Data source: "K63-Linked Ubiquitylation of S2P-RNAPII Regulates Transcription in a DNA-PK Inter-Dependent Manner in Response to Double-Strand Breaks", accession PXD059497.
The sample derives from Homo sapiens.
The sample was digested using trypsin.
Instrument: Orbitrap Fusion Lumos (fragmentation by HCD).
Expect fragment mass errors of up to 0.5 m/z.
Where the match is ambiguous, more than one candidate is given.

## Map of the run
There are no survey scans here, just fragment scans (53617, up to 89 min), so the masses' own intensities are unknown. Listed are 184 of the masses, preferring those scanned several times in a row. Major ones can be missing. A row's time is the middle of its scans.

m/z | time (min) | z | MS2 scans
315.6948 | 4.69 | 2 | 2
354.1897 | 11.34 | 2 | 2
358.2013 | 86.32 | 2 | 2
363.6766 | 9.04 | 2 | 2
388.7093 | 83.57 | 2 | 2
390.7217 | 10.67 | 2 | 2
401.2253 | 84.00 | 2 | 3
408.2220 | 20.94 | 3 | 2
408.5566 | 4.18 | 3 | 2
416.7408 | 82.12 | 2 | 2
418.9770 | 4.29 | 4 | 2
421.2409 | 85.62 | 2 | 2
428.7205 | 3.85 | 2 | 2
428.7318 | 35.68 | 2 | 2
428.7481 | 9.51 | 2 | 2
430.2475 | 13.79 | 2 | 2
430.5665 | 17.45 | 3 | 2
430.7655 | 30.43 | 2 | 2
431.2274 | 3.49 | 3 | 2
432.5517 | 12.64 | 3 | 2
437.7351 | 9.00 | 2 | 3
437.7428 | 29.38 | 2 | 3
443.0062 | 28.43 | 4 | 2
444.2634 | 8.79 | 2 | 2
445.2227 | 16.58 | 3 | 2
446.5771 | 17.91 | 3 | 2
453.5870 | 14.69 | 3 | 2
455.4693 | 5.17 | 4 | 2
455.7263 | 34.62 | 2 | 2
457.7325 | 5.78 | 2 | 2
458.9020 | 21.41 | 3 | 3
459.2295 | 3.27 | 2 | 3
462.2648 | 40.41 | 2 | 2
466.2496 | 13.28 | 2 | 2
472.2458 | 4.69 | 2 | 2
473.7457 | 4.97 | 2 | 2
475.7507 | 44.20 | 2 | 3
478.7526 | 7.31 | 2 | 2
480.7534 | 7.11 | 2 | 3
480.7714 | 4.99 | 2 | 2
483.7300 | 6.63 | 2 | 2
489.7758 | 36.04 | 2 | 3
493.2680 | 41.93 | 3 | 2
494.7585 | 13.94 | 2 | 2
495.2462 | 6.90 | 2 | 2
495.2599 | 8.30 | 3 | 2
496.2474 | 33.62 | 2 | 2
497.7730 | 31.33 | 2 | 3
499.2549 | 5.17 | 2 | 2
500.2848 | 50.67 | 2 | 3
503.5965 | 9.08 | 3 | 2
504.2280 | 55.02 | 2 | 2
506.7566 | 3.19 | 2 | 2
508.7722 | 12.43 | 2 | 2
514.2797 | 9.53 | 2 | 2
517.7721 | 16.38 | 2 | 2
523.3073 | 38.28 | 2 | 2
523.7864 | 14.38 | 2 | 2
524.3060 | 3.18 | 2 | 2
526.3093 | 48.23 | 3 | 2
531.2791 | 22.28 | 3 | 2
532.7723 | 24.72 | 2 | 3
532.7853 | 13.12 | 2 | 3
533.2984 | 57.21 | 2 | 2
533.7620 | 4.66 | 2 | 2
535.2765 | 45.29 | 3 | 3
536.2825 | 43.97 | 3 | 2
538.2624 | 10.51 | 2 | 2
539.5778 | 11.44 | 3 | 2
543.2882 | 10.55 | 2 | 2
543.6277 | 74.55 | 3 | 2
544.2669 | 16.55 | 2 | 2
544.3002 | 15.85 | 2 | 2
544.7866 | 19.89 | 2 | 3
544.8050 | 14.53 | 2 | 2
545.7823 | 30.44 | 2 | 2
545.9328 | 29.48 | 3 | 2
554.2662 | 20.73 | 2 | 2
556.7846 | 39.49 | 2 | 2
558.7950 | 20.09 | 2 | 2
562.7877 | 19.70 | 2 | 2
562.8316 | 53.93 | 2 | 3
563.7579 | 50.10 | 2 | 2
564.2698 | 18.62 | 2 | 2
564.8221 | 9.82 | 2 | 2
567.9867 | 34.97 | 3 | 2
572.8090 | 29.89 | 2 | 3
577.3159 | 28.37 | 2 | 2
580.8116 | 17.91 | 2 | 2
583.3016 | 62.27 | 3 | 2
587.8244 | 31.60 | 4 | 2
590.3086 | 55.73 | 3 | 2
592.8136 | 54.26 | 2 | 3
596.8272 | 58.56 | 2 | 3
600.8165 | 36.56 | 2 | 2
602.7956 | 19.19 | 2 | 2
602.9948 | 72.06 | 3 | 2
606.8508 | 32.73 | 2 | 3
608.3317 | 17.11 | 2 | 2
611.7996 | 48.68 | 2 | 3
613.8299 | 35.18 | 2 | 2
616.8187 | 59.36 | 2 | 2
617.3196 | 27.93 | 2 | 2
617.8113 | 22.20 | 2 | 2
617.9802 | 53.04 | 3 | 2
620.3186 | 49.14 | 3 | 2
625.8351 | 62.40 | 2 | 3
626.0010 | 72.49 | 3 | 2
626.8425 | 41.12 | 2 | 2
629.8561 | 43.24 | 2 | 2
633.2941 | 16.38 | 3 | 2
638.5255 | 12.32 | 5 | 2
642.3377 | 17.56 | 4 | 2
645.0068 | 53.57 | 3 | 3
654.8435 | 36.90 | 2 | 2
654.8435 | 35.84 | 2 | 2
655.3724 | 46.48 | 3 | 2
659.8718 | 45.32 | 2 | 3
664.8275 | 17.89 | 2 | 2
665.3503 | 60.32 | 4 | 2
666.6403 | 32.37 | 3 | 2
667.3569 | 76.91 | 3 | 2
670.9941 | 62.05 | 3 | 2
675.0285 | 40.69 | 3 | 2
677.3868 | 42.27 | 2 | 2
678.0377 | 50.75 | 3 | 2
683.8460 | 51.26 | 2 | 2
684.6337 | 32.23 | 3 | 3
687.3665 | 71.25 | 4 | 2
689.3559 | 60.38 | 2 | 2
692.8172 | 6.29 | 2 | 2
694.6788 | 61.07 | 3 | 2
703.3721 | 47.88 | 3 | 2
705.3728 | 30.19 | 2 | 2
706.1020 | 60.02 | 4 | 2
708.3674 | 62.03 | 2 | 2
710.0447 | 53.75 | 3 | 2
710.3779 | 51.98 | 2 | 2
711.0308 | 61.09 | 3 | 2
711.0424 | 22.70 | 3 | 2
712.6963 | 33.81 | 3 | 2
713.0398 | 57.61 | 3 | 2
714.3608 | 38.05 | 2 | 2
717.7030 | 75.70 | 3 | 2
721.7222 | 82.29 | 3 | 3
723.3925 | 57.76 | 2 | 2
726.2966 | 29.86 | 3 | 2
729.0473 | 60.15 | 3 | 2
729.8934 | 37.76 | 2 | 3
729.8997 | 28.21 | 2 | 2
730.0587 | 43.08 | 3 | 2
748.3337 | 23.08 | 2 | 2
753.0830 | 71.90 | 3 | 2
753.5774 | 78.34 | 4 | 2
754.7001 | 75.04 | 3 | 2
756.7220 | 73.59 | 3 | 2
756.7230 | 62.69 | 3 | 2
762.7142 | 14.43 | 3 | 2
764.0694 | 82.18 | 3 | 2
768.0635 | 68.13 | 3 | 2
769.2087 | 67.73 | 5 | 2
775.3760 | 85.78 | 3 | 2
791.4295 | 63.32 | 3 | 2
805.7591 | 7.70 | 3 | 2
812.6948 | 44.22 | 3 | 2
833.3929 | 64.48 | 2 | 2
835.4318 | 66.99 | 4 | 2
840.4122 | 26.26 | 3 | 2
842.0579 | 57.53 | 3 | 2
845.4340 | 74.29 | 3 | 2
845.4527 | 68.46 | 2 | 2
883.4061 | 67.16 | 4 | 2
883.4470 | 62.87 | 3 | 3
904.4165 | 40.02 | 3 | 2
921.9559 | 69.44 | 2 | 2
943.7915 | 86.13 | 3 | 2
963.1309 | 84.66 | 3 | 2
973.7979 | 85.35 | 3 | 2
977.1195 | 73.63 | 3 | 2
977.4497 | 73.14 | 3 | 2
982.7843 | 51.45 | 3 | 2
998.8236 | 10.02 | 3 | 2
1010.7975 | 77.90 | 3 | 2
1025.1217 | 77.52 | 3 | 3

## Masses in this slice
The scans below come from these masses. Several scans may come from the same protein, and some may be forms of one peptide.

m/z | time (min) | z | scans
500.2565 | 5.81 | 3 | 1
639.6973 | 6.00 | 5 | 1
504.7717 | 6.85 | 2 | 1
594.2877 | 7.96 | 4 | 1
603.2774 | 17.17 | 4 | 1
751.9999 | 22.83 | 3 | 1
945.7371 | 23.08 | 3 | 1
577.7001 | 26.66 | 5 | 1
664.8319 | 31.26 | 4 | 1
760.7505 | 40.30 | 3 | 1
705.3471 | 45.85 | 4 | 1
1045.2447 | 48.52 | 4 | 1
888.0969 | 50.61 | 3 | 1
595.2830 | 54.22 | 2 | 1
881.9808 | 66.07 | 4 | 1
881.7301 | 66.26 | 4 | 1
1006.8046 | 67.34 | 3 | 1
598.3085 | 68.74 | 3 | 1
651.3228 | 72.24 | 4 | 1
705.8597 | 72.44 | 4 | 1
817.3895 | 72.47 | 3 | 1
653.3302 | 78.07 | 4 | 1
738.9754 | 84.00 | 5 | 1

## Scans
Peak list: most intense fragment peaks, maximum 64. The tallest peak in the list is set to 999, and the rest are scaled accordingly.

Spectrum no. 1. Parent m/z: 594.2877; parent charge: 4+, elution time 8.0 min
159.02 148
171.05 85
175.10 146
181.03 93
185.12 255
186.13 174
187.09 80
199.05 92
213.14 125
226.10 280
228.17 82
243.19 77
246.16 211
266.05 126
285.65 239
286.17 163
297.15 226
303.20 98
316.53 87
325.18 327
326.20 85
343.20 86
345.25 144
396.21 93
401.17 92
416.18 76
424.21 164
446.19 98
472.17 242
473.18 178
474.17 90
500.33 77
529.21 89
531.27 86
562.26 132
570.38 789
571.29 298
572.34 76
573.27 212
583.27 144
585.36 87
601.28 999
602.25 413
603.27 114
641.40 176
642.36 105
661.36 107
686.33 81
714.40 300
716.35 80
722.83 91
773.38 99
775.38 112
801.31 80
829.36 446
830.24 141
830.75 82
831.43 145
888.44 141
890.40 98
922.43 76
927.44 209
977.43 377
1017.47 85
Candidate: ERGEEIDTGGGKQESC[+57.0215]APGAVVK
Estimated confidence: 99%
Could also be: none close
Explained peaks: 246.16 [y2], 345.25 [y3], 416.18 [y4], 570.38 [y6], 285.65 [y6(2+)], 641.40 [y7], 401.17 [y8(2+)], 888.44 [y9], 1017.47 [y10], 722.83 [y15(2+)], 773.38 [y16(2+)], 286.17 [b2], 343.20 [b3], 472.17 [b4], 601.28 [b5], 829.36 [b7], 228.17 [y2-18], 500.33 [y10-18(2+)], 325.18 [b3-18], 583.27 [b5-18], 573.27 [y11(2+) or a5], 571.29 [y6+i], 602.25 [b5+i], 830.24 [b7+i]

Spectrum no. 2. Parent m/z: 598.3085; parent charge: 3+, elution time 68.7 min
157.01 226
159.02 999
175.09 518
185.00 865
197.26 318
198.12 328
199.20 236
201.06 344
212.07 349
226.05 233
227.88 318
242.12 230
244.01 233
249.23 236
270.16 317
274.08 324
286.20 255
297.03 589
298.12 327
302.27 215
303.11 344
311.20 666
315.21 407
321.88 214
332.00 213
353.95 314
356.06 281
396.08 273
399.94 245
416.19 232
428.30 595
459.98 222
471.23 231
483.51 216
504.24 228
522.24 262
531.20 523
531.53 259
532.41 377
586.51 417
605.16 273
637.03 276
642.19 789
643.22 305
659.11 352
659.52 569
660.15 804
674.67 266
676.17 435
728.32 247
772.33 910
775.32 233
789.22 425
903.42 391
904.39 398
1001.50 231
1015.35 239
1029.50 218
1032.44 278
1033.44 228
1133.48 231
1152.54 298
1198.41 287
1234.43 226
Candidate: SASSLITTEMLQDIQR
Estimated confidence: 99%
Could also be: none close
Explained peaks: 175.09 [y1], 303.11 [y2], 416.19 [y3], 531.20 [y4], 772.33 [y6], 903.42 [y7], 1032.44 [y8], 1133.48 [y9], 1234.43 [y10], 674.67 [y11(2+)], 159.02 [b2], 660.15 [b7], 157.01 [y1-18], 1033.44 [y8+i]

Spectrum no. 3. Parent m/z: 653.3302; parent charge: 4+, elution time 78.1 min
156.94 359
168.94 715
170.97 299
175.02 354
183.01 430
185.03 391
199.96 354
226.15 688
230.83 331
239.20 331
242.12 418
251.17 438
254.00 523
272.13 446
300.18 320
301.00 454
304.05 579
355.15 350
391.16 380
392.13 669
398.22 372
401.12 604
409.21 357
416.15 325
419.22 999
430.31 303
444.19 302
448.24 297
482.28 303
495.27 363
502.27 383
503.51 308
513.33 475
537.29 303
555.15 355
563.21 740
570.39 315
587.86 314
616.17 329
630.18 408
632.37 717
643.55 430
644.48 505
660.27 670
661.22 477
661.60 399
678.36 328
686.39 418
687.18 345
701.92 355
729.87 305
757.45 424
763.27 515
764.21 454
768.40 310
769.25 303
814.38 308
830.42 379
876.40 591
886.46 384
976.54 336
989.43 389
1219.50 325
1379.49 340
Candidate: KLPSSFPAGMDVDKFLLSLHYDE at M+1
Estimated confidence: 90%
Could also be: none close
Explained peaks: 563.21 [y4], 763.27 [y6], 876.40 [y7], 989.43 [y8], 242.12 [b2], 513.33 [b5], 660.27 [b6], 757.45 [b7], 495.27 [b5-18 or y8(2+)]

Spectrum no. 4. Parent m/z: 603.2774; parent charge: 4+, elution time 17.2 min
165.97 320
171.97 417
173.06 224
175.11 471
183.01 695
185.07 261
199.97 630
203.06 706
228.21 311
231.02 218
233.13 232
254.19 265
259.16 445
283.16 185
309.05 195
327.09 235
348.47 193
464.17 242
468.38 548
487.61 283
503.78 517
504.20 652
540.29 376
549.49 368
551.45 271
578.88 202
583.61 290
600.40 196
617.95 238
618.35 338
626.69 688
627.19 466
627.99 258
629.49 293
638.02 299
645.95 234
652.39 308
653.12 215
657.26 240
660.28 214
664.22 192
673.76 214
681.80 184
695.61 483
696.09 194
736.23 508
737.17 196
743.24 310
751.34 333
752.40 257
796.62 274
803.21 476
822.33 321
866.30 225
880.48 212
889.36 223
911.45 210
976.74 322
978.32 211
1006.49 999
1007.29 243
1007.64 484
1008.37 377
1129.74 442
Candidate: GGLMVSEMESHPPSQGPGDGERR
Estimated confidence: 90%
Could also be: none close
Explained peaks: 175.11 [y1], 259.16 [y4(2+)], 626.69 [y12(2+)], 695.61 [y13(2+)], 464.17 [y13(3+)], 803.21 [y15(2+)], 976.74 [y18(2+)], 228.21 [b3], 617.95 [y12-18(2+)], 199.97 [a3]

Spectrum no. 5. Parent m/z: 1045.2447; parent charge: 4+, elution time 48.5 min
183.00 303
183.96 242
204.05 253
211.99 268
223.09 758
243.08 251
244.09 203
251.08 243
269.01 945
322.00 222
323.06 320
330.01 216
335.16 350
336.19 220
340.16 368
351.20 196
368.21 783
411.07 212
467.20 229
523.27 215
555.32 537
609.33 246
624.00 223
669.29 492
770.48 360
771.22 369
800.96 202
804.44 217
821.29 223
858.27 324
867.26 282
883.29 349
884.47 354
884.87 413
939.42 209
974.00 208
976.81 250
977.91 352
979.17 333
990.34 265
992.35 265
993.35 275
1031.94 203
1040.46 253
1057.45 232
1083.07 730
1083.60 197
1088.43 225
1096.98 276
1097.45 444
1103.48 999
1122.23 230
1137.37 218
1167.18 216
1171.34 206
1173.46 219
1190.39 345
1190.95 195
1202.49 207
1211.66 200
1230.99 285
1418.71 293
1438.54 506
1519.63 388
Candidate: SYENKSGENQSVDKSDTIPIPNGVVTNNSGYITNGYMGK
Estimated confidence: 99%
Could also be: none close
Explained peaks: 204.05 [y2], 335.16 [y3], 555.32 [y5], 669.29 [y6], 770.48 [y7], 883.29 [y8], 1103.48 [y10], 1190.39 [y11], 1418.71 [y13], 1519.63 [y14], 993.35 [y19(2+)], 1057.45 [y30(3+)], 251.08 [b2], 1137.37 [b10], 1438.54 [b13], 884.87 [b16(2+)], 1040.46 [b19(2+)], 1097.45 [b20(2+)], 1202.49 [b22(2+)], 1230.99 [b23(2+)], 821.29 [b23(3+)], 1173.46 [y11-17], 223.09 [a2], 992.35 [b9-17 or b18(2+)], 1031.94 [b19-17(2+) or b19-18(2+)]

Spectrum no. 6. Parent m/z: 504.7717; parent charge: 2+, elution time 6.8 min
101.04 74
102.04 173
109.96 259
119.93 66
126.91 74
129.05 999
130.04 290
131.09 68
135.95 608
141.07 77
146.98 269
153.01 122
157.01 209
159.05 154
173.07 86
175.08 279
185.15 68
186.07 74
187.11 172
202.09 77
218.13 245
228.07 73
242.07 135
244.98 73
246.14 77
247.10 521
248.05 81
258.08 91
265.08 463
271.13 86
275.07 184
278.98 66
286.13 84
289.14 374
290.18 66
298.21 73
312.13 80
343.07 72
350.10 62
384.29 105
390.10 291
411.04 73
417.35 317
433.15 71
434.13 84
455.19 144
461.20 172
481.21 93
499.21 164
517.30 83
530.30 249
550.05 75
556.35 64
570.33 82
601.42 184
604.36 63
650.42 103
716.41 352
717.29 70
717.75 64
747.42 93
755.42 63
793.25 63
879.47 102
Candidate: EYDALKAAK
Estimated confidence: 99%
Could also be: none close
Explained peaks: 146.98 [y1], 218.13 [y2], 289.14 [y3], 417.35 [y4], 530.30 [y5], 601.42 [y6], 716.41 [y7], 879.47 [y8], 129.05 [y1-18], 271.13 [y3-18], 275.07 [b2-18], 390.10 [b3-18], 461.20 [b4-18], 102.04 [a1], 265.08 [a2], 135.95 [Y immonium], 717.29 [y7+i]

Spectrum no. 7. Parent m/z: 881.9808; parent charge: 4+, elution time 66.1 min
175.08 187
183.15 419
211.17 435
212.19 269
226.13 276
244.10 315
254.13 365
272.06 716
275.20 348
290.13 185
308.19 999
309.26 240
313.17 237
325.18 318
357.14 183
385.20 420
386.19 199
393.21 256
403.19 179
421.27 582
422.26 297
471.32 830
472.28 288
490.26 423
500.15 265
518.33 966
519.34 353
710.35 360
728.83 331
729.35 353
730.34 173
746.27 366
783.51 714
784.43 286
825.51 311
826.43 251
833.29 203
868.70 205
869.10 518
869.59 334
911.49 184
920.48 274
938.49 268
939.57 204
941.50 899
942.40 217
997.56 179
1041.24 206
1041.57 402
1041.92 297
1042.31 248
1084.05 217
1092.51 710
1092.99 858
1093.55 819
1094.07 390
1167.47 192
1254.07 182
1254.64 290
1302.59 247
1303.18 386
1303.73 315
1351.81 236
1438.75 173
Candidate: TSTLPPLPLPPLLPGDDDMDSPKETLPSKPVKK at M+1
Estimated confidence: 90%
Could also be: none close
Explained peaks: 275.20 [y2], 471.32 [y4], 783.51 [y7], 997.56 [y9], 1351.81 [y12], 1438.75 [y13], 1092.99 [y20(2+)], 728.83 [y20(3+)], 1254.07 [y23(2+)], 1303.18 [y24(2+)], 869.10 [y24(3+)], 1041.57 [y29(3+)], 290.13 [b3], 403.19 [b4], 500.15 [b5], 710.35 [b7], 385.20 [b4-18], 911.49 [b18-18(2+)], 920.48 [b9 or b18(2+)], 472.28 [y4+i], 784.43 [y7+i]

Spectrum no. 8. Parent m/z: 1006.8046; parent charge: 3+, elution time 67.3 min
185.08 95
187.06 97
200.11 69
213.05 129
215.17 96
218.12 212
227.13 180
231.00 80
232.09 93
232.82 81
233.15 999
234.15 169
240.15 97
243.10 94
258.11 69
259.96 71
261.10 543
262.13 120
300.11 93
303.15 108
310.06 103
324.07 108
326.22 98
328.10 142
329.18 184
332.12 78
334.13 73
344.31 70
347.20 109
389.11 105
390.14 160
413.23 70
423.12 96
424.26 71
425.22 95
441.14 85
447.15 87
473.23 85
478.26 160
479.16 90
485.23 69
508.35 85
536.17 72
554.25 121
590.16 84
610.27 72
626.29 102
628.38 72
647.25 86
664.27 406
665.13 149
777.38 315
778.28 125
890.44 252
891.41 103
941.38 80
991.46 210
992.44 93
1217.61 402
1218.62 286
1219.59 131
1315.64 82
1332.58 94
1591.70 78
Candidate: FLETYC[+57.0215]VEEEKTSANPETLLGEMEAK
Estimated confidence: 90%
Could also be: none close
Explained peaks: 218.12 [y2], 347.20 [y3], 478.26 [y4], 664.27 [y6], 777.38 [y7], 389.11 [y7(2+)], 890.44 [y8], 991.46 [y9], 1217.61 [y11], 261.10 [b2], 390.14 [b3], 200.11 [y2-18], 329.18 [y3-18], 590.16 [y5-17], 647.25 [y6-17], 243.10 [b2-18], 473.23 [b4-18], 233.15 [a2], 626.29 [a5], 941.38 [b16-17(2+) or b16-18(2+)], 665.13 [y6+i], 778.28 [y7+i], 891.41 [y8+i], 992.44 [y9+i], 1218.62 [y11+i]

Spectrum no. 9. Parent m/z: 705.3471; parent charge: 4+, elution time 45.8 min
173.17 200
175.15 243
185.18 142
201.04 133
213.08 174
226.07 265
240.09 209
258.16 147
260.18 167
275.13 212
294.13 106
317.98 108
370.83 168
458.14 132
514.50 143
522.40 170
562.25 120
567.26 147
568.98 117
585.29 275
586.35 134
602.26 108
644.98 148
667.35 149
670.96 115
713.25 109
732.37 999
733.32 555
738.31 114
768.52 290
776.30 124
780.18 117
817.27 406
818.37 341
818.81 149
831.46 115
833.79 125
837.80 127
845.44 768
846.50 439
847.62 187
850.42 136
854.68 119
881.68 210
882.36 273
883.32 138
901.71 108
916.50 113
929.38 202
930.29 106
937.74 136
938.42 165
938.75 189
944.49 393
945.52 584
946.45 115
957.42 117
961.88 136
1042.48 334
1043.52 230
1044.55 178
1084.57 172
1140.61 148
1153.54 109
Candidate: RLEDAFIVISDSDGEEPKEENGLQK
Estimated confidence: 99%
Could also be: none close
Explained peaks: 275.13 [y2], 817.27 [y7], 945.52 [y8], 1042.48 [y9], 837.80 [y15(2+)], 881.68 [y16(2+)], 938.42 [y17(2+)], 585.29 [b5], 732.37 [b6], 845.44 [b7], 944.49 [b8], 567.26 [b5-18], 916.50 [a8], 1153.54 [y10-18 or y21(2+)], 586.35 [b5+i], 733.32 [b6+i], 846.50 [b7+i], 946.45 [y8+i], 1043.52 [y9+i]

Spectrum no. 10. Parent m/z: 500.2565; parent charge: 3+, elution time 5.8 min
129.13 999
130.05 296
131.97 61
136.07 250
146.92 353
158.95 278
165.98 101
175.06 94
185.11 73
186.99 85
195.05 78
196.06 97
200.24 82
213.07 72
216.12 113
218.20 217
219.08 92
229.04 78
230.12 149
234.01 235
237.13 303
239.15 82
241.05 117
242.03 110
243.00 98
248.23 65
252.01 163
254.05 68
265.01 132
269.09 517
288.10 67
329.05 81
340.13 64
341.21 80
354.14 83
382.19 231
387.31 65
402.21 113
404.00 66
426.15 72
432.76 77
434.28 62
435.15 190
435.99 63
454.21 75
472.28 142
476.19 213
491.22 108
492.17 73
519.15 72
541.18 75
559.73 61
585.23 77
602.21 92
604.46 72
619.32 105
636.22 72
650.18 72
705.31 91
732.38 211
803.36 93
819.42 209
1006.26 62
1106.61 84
Candidate: KTYTWNTKEEAK
Estimated confidence: 98%
Could also be: none close
Explained peaks: 146.92 [y1], 218.20 [y2], 476.19 [y4], 705.31 [y6], 819.42 [y7], 1106.61 [y9], 230.12 [b2], 129.13 [y1-18], 213.07 [b2-17], 136.07 [Y immonium], 158.95 [W immonium]

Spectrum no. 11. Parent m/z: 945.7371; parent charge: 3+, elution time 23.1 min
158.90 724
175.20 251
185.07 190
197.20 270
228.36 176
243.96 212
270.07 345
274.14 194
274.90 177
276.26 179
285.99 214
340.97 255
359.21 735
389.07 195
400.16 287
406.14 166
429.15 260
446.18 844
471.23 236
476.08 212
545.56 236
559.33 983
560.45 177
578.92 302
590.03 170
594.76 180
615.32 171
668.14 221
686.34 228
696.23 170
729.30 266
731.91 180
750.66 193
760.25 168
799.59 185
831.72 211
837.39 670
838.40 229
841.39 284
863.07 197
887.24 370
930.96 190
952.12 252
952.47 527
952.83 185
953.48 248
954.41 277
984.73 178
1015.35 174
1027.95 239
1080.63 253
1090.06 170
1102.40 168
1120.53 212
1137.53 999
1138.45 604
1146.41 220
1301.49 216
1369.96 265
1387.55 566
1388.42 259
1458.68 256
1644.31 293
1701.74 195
Candidate: WSDSSKQDDSPSGASYGQDYDLSPSR
Estimated confidence: 99%
Could also be: none close
Explained peaks: 175.20 [y1], 359.21 [y3], 446.18 [y4], 559.33 [y5], 837.39 [y7], 952.47 [y8], 1080.63 [y9], 1137.53 [y10], 1387.55 [y12], 1458.68 [y13], 274.14 [b2], 389.07 [b3], 476.08 [b4], 1120.53 [y10-17], 560.45 [y5+i], 838.40 [y7+i], 1138.45 [y10+i], 1388.42 [y12+i]

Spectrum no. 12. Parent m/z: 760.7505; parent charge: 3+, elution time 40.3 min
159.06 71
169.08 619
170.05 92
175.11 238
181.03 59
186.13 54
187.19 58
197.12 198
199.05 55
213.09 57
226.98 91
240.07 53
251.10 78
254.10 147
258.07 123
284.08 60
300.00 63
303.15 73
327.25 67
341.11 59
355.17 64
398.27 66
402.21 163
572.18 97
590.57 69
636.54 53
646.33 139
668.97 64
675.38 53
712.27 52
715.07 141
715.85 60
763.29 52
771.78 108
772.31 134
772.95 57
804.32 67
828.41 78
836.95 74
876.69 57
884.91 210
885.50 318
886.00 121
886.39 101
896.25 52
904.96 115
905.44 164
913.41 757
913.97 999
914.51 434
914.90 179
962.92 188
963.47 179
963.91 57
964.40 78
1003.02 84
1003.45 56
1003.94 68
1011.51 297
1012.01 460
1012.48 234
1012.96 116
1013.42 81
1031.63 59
Candidate: SGLPVGPENGVELSKEELIRR at M+1
Estimated confidence: 85%
Could also be: SGLPVGPEN[+0.9840]GVELSKEELIRR - 10%
The 1 Da shift has two readings: isotope or deamidation.
Explained peaks, assuming the first: 175.11 [y1], 715.07 [y12(2+)], 772.31 [y13(2+)], 884.91 [y15(2+)], 913.97 [y16(2+)], 962.92 [y17(2+)], 1012.01 [y18(2+)], 258.07 [b3], 355.17 [b4], 240.07 [b3-18]

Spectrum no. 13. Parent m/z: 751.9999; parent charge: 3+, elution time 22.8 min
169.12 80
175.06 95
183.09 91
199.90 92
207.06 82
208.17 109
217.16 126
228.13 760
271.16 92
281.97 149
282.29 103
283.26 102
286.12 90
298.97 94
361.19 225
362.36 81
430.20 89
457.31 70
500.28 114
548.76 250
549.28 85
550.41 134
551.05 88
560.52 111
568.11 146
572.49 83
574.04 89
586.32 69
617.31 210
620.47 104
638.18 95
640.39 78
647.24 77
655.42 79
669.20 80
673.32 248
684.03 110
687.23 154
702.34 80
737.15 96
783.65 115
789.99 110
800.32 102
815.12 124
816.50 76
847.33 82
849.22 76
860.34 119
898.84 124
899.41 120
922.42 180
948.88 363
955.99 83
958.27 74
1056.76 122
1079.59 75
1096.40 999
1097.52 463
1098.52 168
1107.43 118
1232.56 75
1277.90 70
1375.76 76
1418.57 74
Relative to scan 4, the neutral mass is about 156.10 Da lighter. The peaks in common include that scan's b3 and y1. Shifted by that mass, divided by the ion's charge: scan 4's y12(2+) to 548.76 (y11(2+) here), y13(2+) to 617.31 (y12(2+) here), y18(2+) to 898.84 (y17(2+) here).
Candidate: GGLMVSEMESHPPSQGPGDGER
Estimated confidence: 99%
Could also be: none close
Explained peaks: 175.06 [y1], 361.19 [y3], 687.23 [y7], 815.12 [y8], 500.28 [y10(2+)], 1096.40 [y11], 548.76 [y11(2+)], 617.31 [y12(2+)], 898.84 [y17(2+)], 948.88 [y18(2+)], 228.13 [b3], 286.12 [y2-18], 669.20 [y7-18], 430.20 [a5], 1097.52 [y11+i]

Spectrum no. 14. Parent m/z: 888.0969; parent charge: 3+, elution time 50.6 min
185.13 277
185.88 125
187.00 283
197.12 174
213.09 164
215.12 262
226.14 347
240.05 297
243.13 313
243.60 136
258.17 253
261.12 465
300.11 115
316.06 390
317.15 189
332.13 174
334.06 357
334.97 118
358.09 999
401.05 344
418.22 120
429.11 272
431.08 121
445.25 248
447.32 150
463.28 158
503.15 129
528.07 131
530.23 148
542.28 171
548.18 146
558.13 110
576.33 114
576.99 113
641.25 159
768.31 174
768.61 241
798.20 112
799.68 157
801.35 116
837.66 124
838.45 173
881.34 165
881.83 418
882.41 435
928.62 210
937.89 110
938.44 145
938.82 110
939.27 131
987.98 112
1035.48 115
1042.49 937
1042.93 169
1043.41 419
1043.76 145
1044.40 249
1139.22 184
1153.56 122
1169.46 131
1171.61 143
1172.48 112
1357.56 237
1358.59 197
Against scan 9, the neutral mass is about 156.09 Da lighter. Shared peaks include scan 9's y9 and y16(2+). Shifted by that mass: scan 9's b5 to 429.11 (b4 here), b6 to 576.33 (b5 here).
Candidate: LEDAFIVISDSDGEEPKEENGLQK
Estimated confidence: 99%
Could also be: none close
Explained peaks: 445.25 [y4], 1042.49 [y9], 1171.61 [y10], 1357.56 [y12], 881.83 [y16(2+)], 937.89 [y17(2+)], 243.13 [b2], 358.09 [b3], 429.11 [b4], 576.33 [b5], 542.28 [y5-17], 215.12 [a2], 548.18 [a5], 1153.56 [y10-18 or y21(2+)], 882.41 [p-18(3+)], 1358.59 [y12+i]

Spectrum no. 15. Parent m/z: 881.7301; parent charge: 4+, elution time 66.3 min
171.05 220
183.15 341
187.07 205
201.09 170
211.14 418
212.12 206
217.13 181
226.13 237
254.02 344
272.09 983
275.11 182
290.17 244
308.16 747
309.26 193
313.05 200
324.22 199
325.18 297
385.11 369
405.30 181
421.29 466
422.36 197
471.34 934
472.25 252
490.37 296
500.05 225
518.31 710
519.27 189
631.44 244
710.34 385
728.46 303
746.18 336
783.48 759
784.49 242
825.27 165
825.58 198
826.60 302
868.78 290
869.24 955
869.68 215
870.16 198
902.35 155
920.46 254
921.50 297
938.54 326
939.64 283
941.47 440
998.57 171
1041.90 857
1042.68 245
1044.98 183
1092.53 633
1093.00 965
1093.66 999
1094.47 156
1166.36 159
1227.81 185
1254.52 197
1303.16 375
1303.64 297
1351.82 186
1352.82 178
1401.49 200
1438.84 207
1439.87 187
Candidate: TSTLPPLPLPPLLPGDDDMDSPKETLPSKPVKK
Estimated confidence: 90%
Could also be: none close
Explained peaks: 275.11 [y2], 471.34 [y4], 783.48 [y7], 1351.82 [y12], 1438.84 [y13], 1093.00 [y20(2+)], 1303.16 [y24(2+)], 868.78 [y24(3+)], 290.17 [b3], 500.05 [b5], 710.34 [b7], 1227.81 [b12], 171.05 [b2-18], 272.09 [b3-18], 385.11 [b4-18], 920.46 [b9 or b18(2+)], 1254.52 [y23(2+) or y11], 472.25 [y4+i], 784.49 [y7+i], 1352.82 [y12+i], 1439.87 [y13+i]

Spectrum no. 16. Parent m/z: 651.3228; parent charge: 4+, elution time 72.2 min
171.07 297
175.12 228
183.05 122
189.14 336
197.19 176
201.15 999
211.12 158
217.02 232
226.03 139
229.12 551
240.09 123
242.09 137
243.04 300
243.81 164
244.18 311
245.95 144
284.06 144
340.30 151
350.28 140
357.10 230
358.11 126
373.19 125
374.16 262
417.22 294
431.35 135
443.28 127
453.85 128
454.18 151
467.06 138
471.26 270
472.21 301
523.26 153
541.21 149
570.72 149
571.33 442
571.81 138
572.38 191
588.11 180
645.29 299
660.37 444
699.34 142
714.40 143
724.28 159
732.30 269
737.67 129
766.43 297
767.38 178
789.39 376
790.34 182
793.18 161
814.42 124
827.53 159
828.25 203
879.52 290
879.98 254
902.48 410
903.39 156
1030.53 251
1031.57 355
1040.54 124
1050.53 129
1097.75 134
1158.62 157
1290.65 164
Candidate: INNEIDQLMNQMQQIETQQRK
Estimated confidence: 99%
Could also be: none close
Explained peaks: 431.35 [y3], 660.37 [y5], 789.39 [y6], 902.48 [y7], 1030.53 [y8], 1158.62 [y9], 645.29 [y10(2+)], 766.43 [y12(2+)], 471.26 [b4], 699.34 [b6], 879.52 [y14-18(2+)], 211.12 [b2-17], 454.18 [b4-17], 790.34 [y6+i], 903.39 [y7+i]

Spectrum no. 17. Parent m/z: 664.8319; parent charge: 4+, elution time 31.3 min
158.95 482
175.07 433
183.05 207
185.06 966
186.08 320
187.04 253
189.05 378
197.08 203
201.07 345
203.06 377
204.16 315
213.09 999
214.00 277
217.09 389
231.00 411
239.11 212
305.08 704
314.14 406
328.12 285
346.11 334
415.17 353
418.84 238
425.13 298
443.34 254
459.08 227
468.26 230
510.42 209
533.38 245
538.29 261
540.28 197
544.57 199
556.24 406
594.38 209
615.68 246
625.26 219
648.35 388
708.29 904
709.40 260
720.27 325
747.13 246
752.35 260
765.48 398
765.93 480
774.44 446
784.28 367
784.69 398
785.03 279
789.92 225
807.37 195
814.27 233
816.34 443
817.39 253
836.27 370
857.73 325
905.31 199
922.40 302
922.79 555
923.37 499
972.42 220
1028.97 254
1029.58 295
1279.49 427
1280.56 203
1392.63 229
Candidate: SAPDTELVNVTHLNTEVKNSSDTGK
Estimated confidence: 99%
Could also be: none close
Explained peaks: 305.08 [y3], 708.29 [y7], 836.27 [y8], 418.84 [y8(2+)], 468.26 [y9(2+)], 1279.49 [y12], 1392.63 [y13], 765.48 [y14(2+)], 816.34 [y15(2+)], 922.79 [y17(2+)], 972.42 [y18(2+)], 648.35 [y18(3+)], 1028.97 [y19(2+)], 158.95 [b2], 784.69 [b22(3+)], 709.40 [y7+i], 1280.56 [y12+i]

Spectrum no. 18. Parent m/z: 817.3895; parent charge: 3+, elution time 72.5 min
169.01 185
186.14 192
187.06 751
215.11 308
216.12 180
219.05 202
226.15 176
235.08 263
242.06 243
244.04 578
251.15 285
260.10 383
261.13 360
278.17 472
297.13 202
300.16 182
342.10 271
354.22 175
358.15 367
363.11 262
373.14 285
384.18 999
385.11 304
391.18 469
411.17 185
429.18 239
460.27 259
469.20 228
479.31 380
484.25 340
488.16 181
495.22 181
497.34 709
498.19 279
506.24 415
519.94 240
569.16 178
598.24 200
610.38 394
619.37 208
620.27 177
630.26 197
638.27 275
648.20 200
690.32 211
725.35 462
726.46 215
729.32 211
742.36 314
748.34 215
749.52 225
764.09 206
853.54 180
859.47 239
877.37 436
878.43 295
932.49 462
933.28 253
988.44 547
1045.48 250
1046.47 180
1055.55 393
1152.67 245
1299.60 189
Candidate: FVHLLDQSDQDFQEELDLMK
Estimated confidence: 99%
Could also be: none close
Explained peaks: 278.17 [y2], 391.18 [y3], 506.24 [y4], 619.37 [y5], 748.34 [y6], 877.37 [y7], 384.18 [b3], 497.34 [b4], 610.38 [b5], 725.35 [b6], 363.11 [b6(2+)], 853.54 [b7], 1055.55 [b9], 260.10 [y2-18], 373.14 [y3-18], 488.16 [y4-18], 859.47 [y7-18], 988.44 [y8-17], 219.05 [a2], 1152.67 [b19(2+) or y9], 385.11 [b3+i], 498.19 [b4+i], 726.46 [b6+i], 878.43 [y7+i]

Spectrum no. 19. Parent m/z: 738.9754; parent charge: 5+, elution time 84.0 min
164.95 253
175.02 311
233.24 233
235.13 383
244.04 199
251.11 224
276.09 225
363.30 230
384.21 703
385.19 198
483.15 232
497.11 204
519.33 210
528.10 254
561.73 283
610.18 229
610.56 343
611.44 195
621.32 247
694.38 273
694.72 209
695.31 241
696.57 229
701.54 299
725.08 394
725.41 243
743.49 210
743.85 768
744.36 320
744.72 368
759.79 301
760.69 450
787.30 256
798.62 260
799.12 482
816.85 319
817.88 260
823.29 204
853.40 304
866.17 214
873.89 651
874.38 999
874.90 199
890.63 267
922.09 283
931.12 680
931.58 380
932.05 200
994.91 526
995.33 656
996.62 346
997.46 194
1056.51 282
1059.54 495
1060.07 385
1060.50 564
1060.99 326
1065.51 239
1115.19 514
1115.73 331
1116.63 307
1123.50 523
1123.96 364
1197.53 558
Against scan 18, the neutral mass is about 1240.69 Da heavier. Recurring here: scan 18's b3, b4, b5, b6, b6(2+) and b7.
Candidate: FVHLLDQSDQDFQEELDLMKMREEVITLIR
Estimated confidence: 99%
Could also be: none close
Explained peaks: 175.02 [y1], 694.38 [y11(2+)], 995.33 [y16(2+)], 1059.54 [y17(2+)], 1123.50 [y18(2+)], 1197.53 [y19(2+)], 798.62 [y19(3+)], 384.21 [b3], 497.11 [b4], 610.56 [b5], 725.41 [b6], 363.30 [b6(2+)], 853.40 [b7], 787.30 [b13(2+)], 696.57 [y6-18], 385.19 [b3+i]

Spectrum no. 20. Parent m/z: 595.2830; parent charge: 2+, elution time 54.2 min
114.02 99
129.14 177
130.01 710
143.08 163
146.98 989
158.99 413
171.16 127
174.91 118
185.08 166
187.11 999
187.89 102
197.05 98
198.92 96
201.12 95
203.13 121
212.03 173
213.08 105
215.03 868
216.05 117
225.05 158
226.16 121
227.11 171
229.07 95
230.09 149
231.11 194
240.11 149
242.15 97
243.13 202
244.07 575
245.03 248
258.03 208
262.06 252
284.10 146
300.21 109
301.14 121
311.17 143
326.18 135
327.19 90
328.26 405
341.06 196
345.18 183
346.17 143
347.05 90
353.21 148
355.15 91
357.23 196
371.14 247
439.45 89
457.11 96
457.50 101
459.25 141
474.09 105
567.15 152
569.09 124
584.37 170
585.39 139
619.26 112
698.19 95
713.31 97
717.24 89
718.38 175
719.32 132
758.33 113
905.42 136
Candidate: TLLEQLDDDQ
Estimated confidence: 98%
Could also be: none close
Explained peaks: 146.98 [y1], 262.06 [y2], 215.03 [b2], 328.26 [b3], 457.11 [b4], 698.19 [b6], 130.01 [y1-17], 244.07 [y2-18], 474.09 [y4-18], 197.05 [b2-18], 187.11 [a2], 300.21 [a3]

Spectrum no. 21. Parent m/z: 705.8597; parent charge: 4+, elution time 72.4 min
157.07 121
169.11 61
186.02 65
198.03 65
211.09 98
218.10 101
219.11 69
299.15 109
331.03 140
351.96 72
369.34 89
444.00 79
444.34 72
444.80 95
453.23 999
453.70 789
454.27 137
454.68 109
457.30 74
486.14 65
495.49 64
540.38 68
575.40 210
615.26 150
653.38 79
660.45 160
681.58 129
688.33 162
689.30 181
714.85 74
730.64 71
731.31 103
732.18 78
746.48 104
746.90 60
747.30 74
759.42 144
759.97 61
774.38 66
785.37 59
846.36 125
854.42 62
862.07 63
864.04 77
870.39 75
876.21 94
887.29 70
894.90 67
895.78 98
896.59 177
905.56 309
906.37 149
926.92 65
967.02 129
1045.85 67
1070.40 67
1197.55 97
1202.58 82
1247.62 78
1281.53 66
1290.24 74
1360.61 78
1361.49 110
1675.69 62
Candidate: VPSNASWEQAMKMIINDPRYSALAK
Estimated confidence: 90%
Could also be: none close
Explained peaks: 218.10 [y2], 331.03 [y3], 905.56 [y8], 453.23 [y8(2+)], 1247.62 [y11], 1360.61 [y12], 746.48 [y13(2+)], 876.21 [y15(2+)], 846.36 [y22(3+)], 1361.49 [y24(2+)], 1070.40 [b10], 731.31 [b13(2+)], 854.42 [b8-17], 169.11 [a2], 906.37 [y8+i]

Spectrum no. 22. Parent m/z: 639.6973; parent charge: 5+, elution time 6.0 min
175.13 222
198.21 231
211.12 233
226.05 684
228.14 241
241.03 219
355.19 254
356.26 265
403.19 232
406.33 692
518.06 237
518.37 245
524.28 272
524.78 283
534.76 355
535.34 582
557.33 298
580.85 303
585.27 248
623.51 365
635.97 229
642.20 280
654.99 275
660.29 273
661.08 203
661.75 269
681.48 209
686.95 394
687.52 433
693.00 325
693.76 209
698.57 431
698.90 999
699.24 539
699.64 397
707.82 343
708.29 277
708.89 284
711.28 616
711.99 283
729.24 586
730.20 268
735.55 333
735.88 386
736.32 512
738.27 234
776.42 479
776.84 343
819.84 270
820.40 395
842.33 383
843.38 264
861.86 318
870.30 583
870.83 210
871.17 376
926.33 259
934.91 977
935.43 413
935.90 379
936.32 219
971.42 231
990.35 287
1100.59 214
Candidate: ARPMEGSLEEPQETSHSGSDKEHRDVER at M+1
Estimated confidence: 99%
Could also be: none close
Explained peaks: 175.13 [y1], 403.19 [y3], 518.37 [y4], 406.33 [y6(2+)], 776.42 [y13(2+)], 819.84 [y14(2+)], 870.30 [y15(2+)], 580.85 [y15(3+)], 934.91 [y16(2+)], 698.90 [y18(3+)], 228.14 [b2], 585.27 [b5], 729.24 [b7], 842.33 [b8], 971.42 [b9], 1100.59 [b10], 211.12 [b2-17], 557.33 [a5], 642.20 [b6 or b18(3+)], 730.20 [b7+i], 843.38 [b8+i]

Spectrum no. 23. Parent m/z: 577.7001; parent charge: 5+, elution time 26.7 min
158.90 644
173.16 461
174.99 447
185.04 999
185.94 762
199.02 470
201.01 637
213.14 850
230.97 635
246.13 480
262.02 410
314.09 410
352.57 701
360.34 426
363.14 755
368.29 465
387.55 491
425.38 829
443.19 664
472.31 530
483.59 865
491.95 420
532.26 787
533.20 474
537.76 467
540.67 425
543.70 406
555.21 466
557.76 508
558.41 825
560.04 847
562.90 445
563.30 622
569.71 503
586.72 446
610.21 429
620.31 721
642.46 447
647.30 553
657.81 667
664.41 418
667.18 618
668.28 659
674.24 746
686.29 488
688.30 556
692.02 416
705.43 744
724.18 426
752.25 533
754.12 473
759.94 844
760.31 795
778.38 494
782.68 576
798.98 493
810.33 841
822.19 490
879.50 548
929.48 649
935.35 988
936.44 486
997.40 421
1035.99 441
Candidate: SAPDTELVNVTHLNTEVKNSSDTGKVK at M+1
Estimated confidence: 85%
Could also be: none close
Explained peaks: 246.13 [y2], 532.26 [y5], 647.30 [y6], 935.35 [y9], 754.12 [y14(2+)], 810.33 [y15(2+)], 929.48 [y17(2+)], 1035.99 [y19(2+)], 158.90 [b2], 936.44 [y9+i]

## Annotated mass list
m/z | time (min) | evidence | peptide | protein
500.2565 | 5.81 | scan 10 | KTYTWNTKEEAK | PRPF40A
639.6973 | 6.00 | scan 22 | ARPMEGSLEEPQETSHSGSDKEHRDVER at M+1 | UPF3A
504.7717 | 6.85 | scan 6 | EYDALKAAK | LRRC59
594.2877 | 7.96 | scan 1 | ERGEEIDTGGGKQESC[+57.0215]APGAVVK | UPF3A
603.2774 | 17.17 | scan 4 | GGLMVSEMESHPPSQGPGDGERR | PRPF40A
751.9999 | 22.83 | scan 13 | GGLMVSEMESHPPSQGPGDGER | PRPF40A
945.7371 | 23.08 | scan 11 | WSDSSKQDDSPSGASYGQDYDLSPSR | CDK12
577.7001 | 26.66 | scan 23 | SAPDTELVNVTHLNTEVKNSSDTGKVK at M+1 | CDK12
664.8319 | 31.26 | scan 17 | SAPDTELVNVTHLNTEVKNSSDTGK | CDK12
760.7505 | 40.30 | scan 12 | SGLPVGPENGVELSKEELIRR at M+1 | SRPRA
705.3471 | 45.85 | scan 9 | RLEDAFIVISDSDGEEPKEENGLQK | UIMC1
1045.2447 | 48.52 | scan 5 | SYENKSGENQSVDKSDTIPIPNGVVTNNSGYITNGYMGK | NUFIP2
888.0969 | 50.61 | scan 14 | LEDAFIVISDSDGEEPKEENGLQK | UIMC1
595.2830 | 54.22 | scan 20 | TLLEQLDDDQ | PRPF40A
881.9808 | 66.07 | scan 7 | TSTLPPLPLPPLLPGDDDMDSPKETLPSKPVKK at M+1 | CDK12
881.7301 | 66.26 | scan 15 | TSTLPPLPLPPLLPGDDDMDSPKETLPSKPVKK | CDK12
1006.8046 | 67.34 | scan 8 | FLETYC[+57.0215]VEEEKTSANPETLLGEMEAK | UPF3A
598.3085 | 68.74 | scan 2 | SASSLITTEMLQDIQR | NPAT
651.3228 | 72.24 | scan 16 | INNEIDQLMNQMQQIETQQRK | SMC3
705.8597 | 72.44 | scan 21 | VPSNASWEQAMKMIINDPRYSALAK | PRPF40A
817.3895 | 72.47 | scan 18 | FVHLLDQSDQDFQEELDLMK | IQGAP1
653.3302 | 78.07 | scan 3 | KLPSSFPAGMDVDKFLLSLHYDE at M+1 | NPAT
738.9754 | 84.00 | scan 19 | FVHLLDQSDQDFQEELDLMKMREEVITLIR | IQGAP1

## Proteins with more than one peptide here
- Scans 1, 8 and 22: 3 peptides of Regulator of nonsense transcripts 3A (UPF3A, Q9H1J1). These scans cover residues 180-205 and 300-350 of its 476 residues.
- Scans 2 and 3: 2 peptides of Protein NPAT (NPAT, Q14207). These scans cover residues 1237-1252 and 1405-1427 of its 1427 residues.
- Scans 4, 10, 13, 20 and 21: 5 peptides of Pre-mRNA-processing factor 40 homolog A (PRPF40A, O75400). These scans cover residues 10-32, 386-397, 409-433 and 948-957 of its 957 residues.
- Scans 7, 11, 15, 17 and 23: 4 peptides of Cyclin-dependent kinase 12 (CDK12, Q9NYV4). These scans cover residues 227-252, 456-482 and 624-656 of its 1490 residues.
- Scans 9 and 14: 2 peptides of BRCA1-A complex subunit RAP80 (UIMC1, Q96RL1). These scans cover residues 35-59 of its 719 residues.
- Scans 18 and 19: 2 peptides of Ras GTPase-activating-like protein IQGAP1 (IQGAP1, P46940). These scans cover residues 872-901 of its 1657 residues.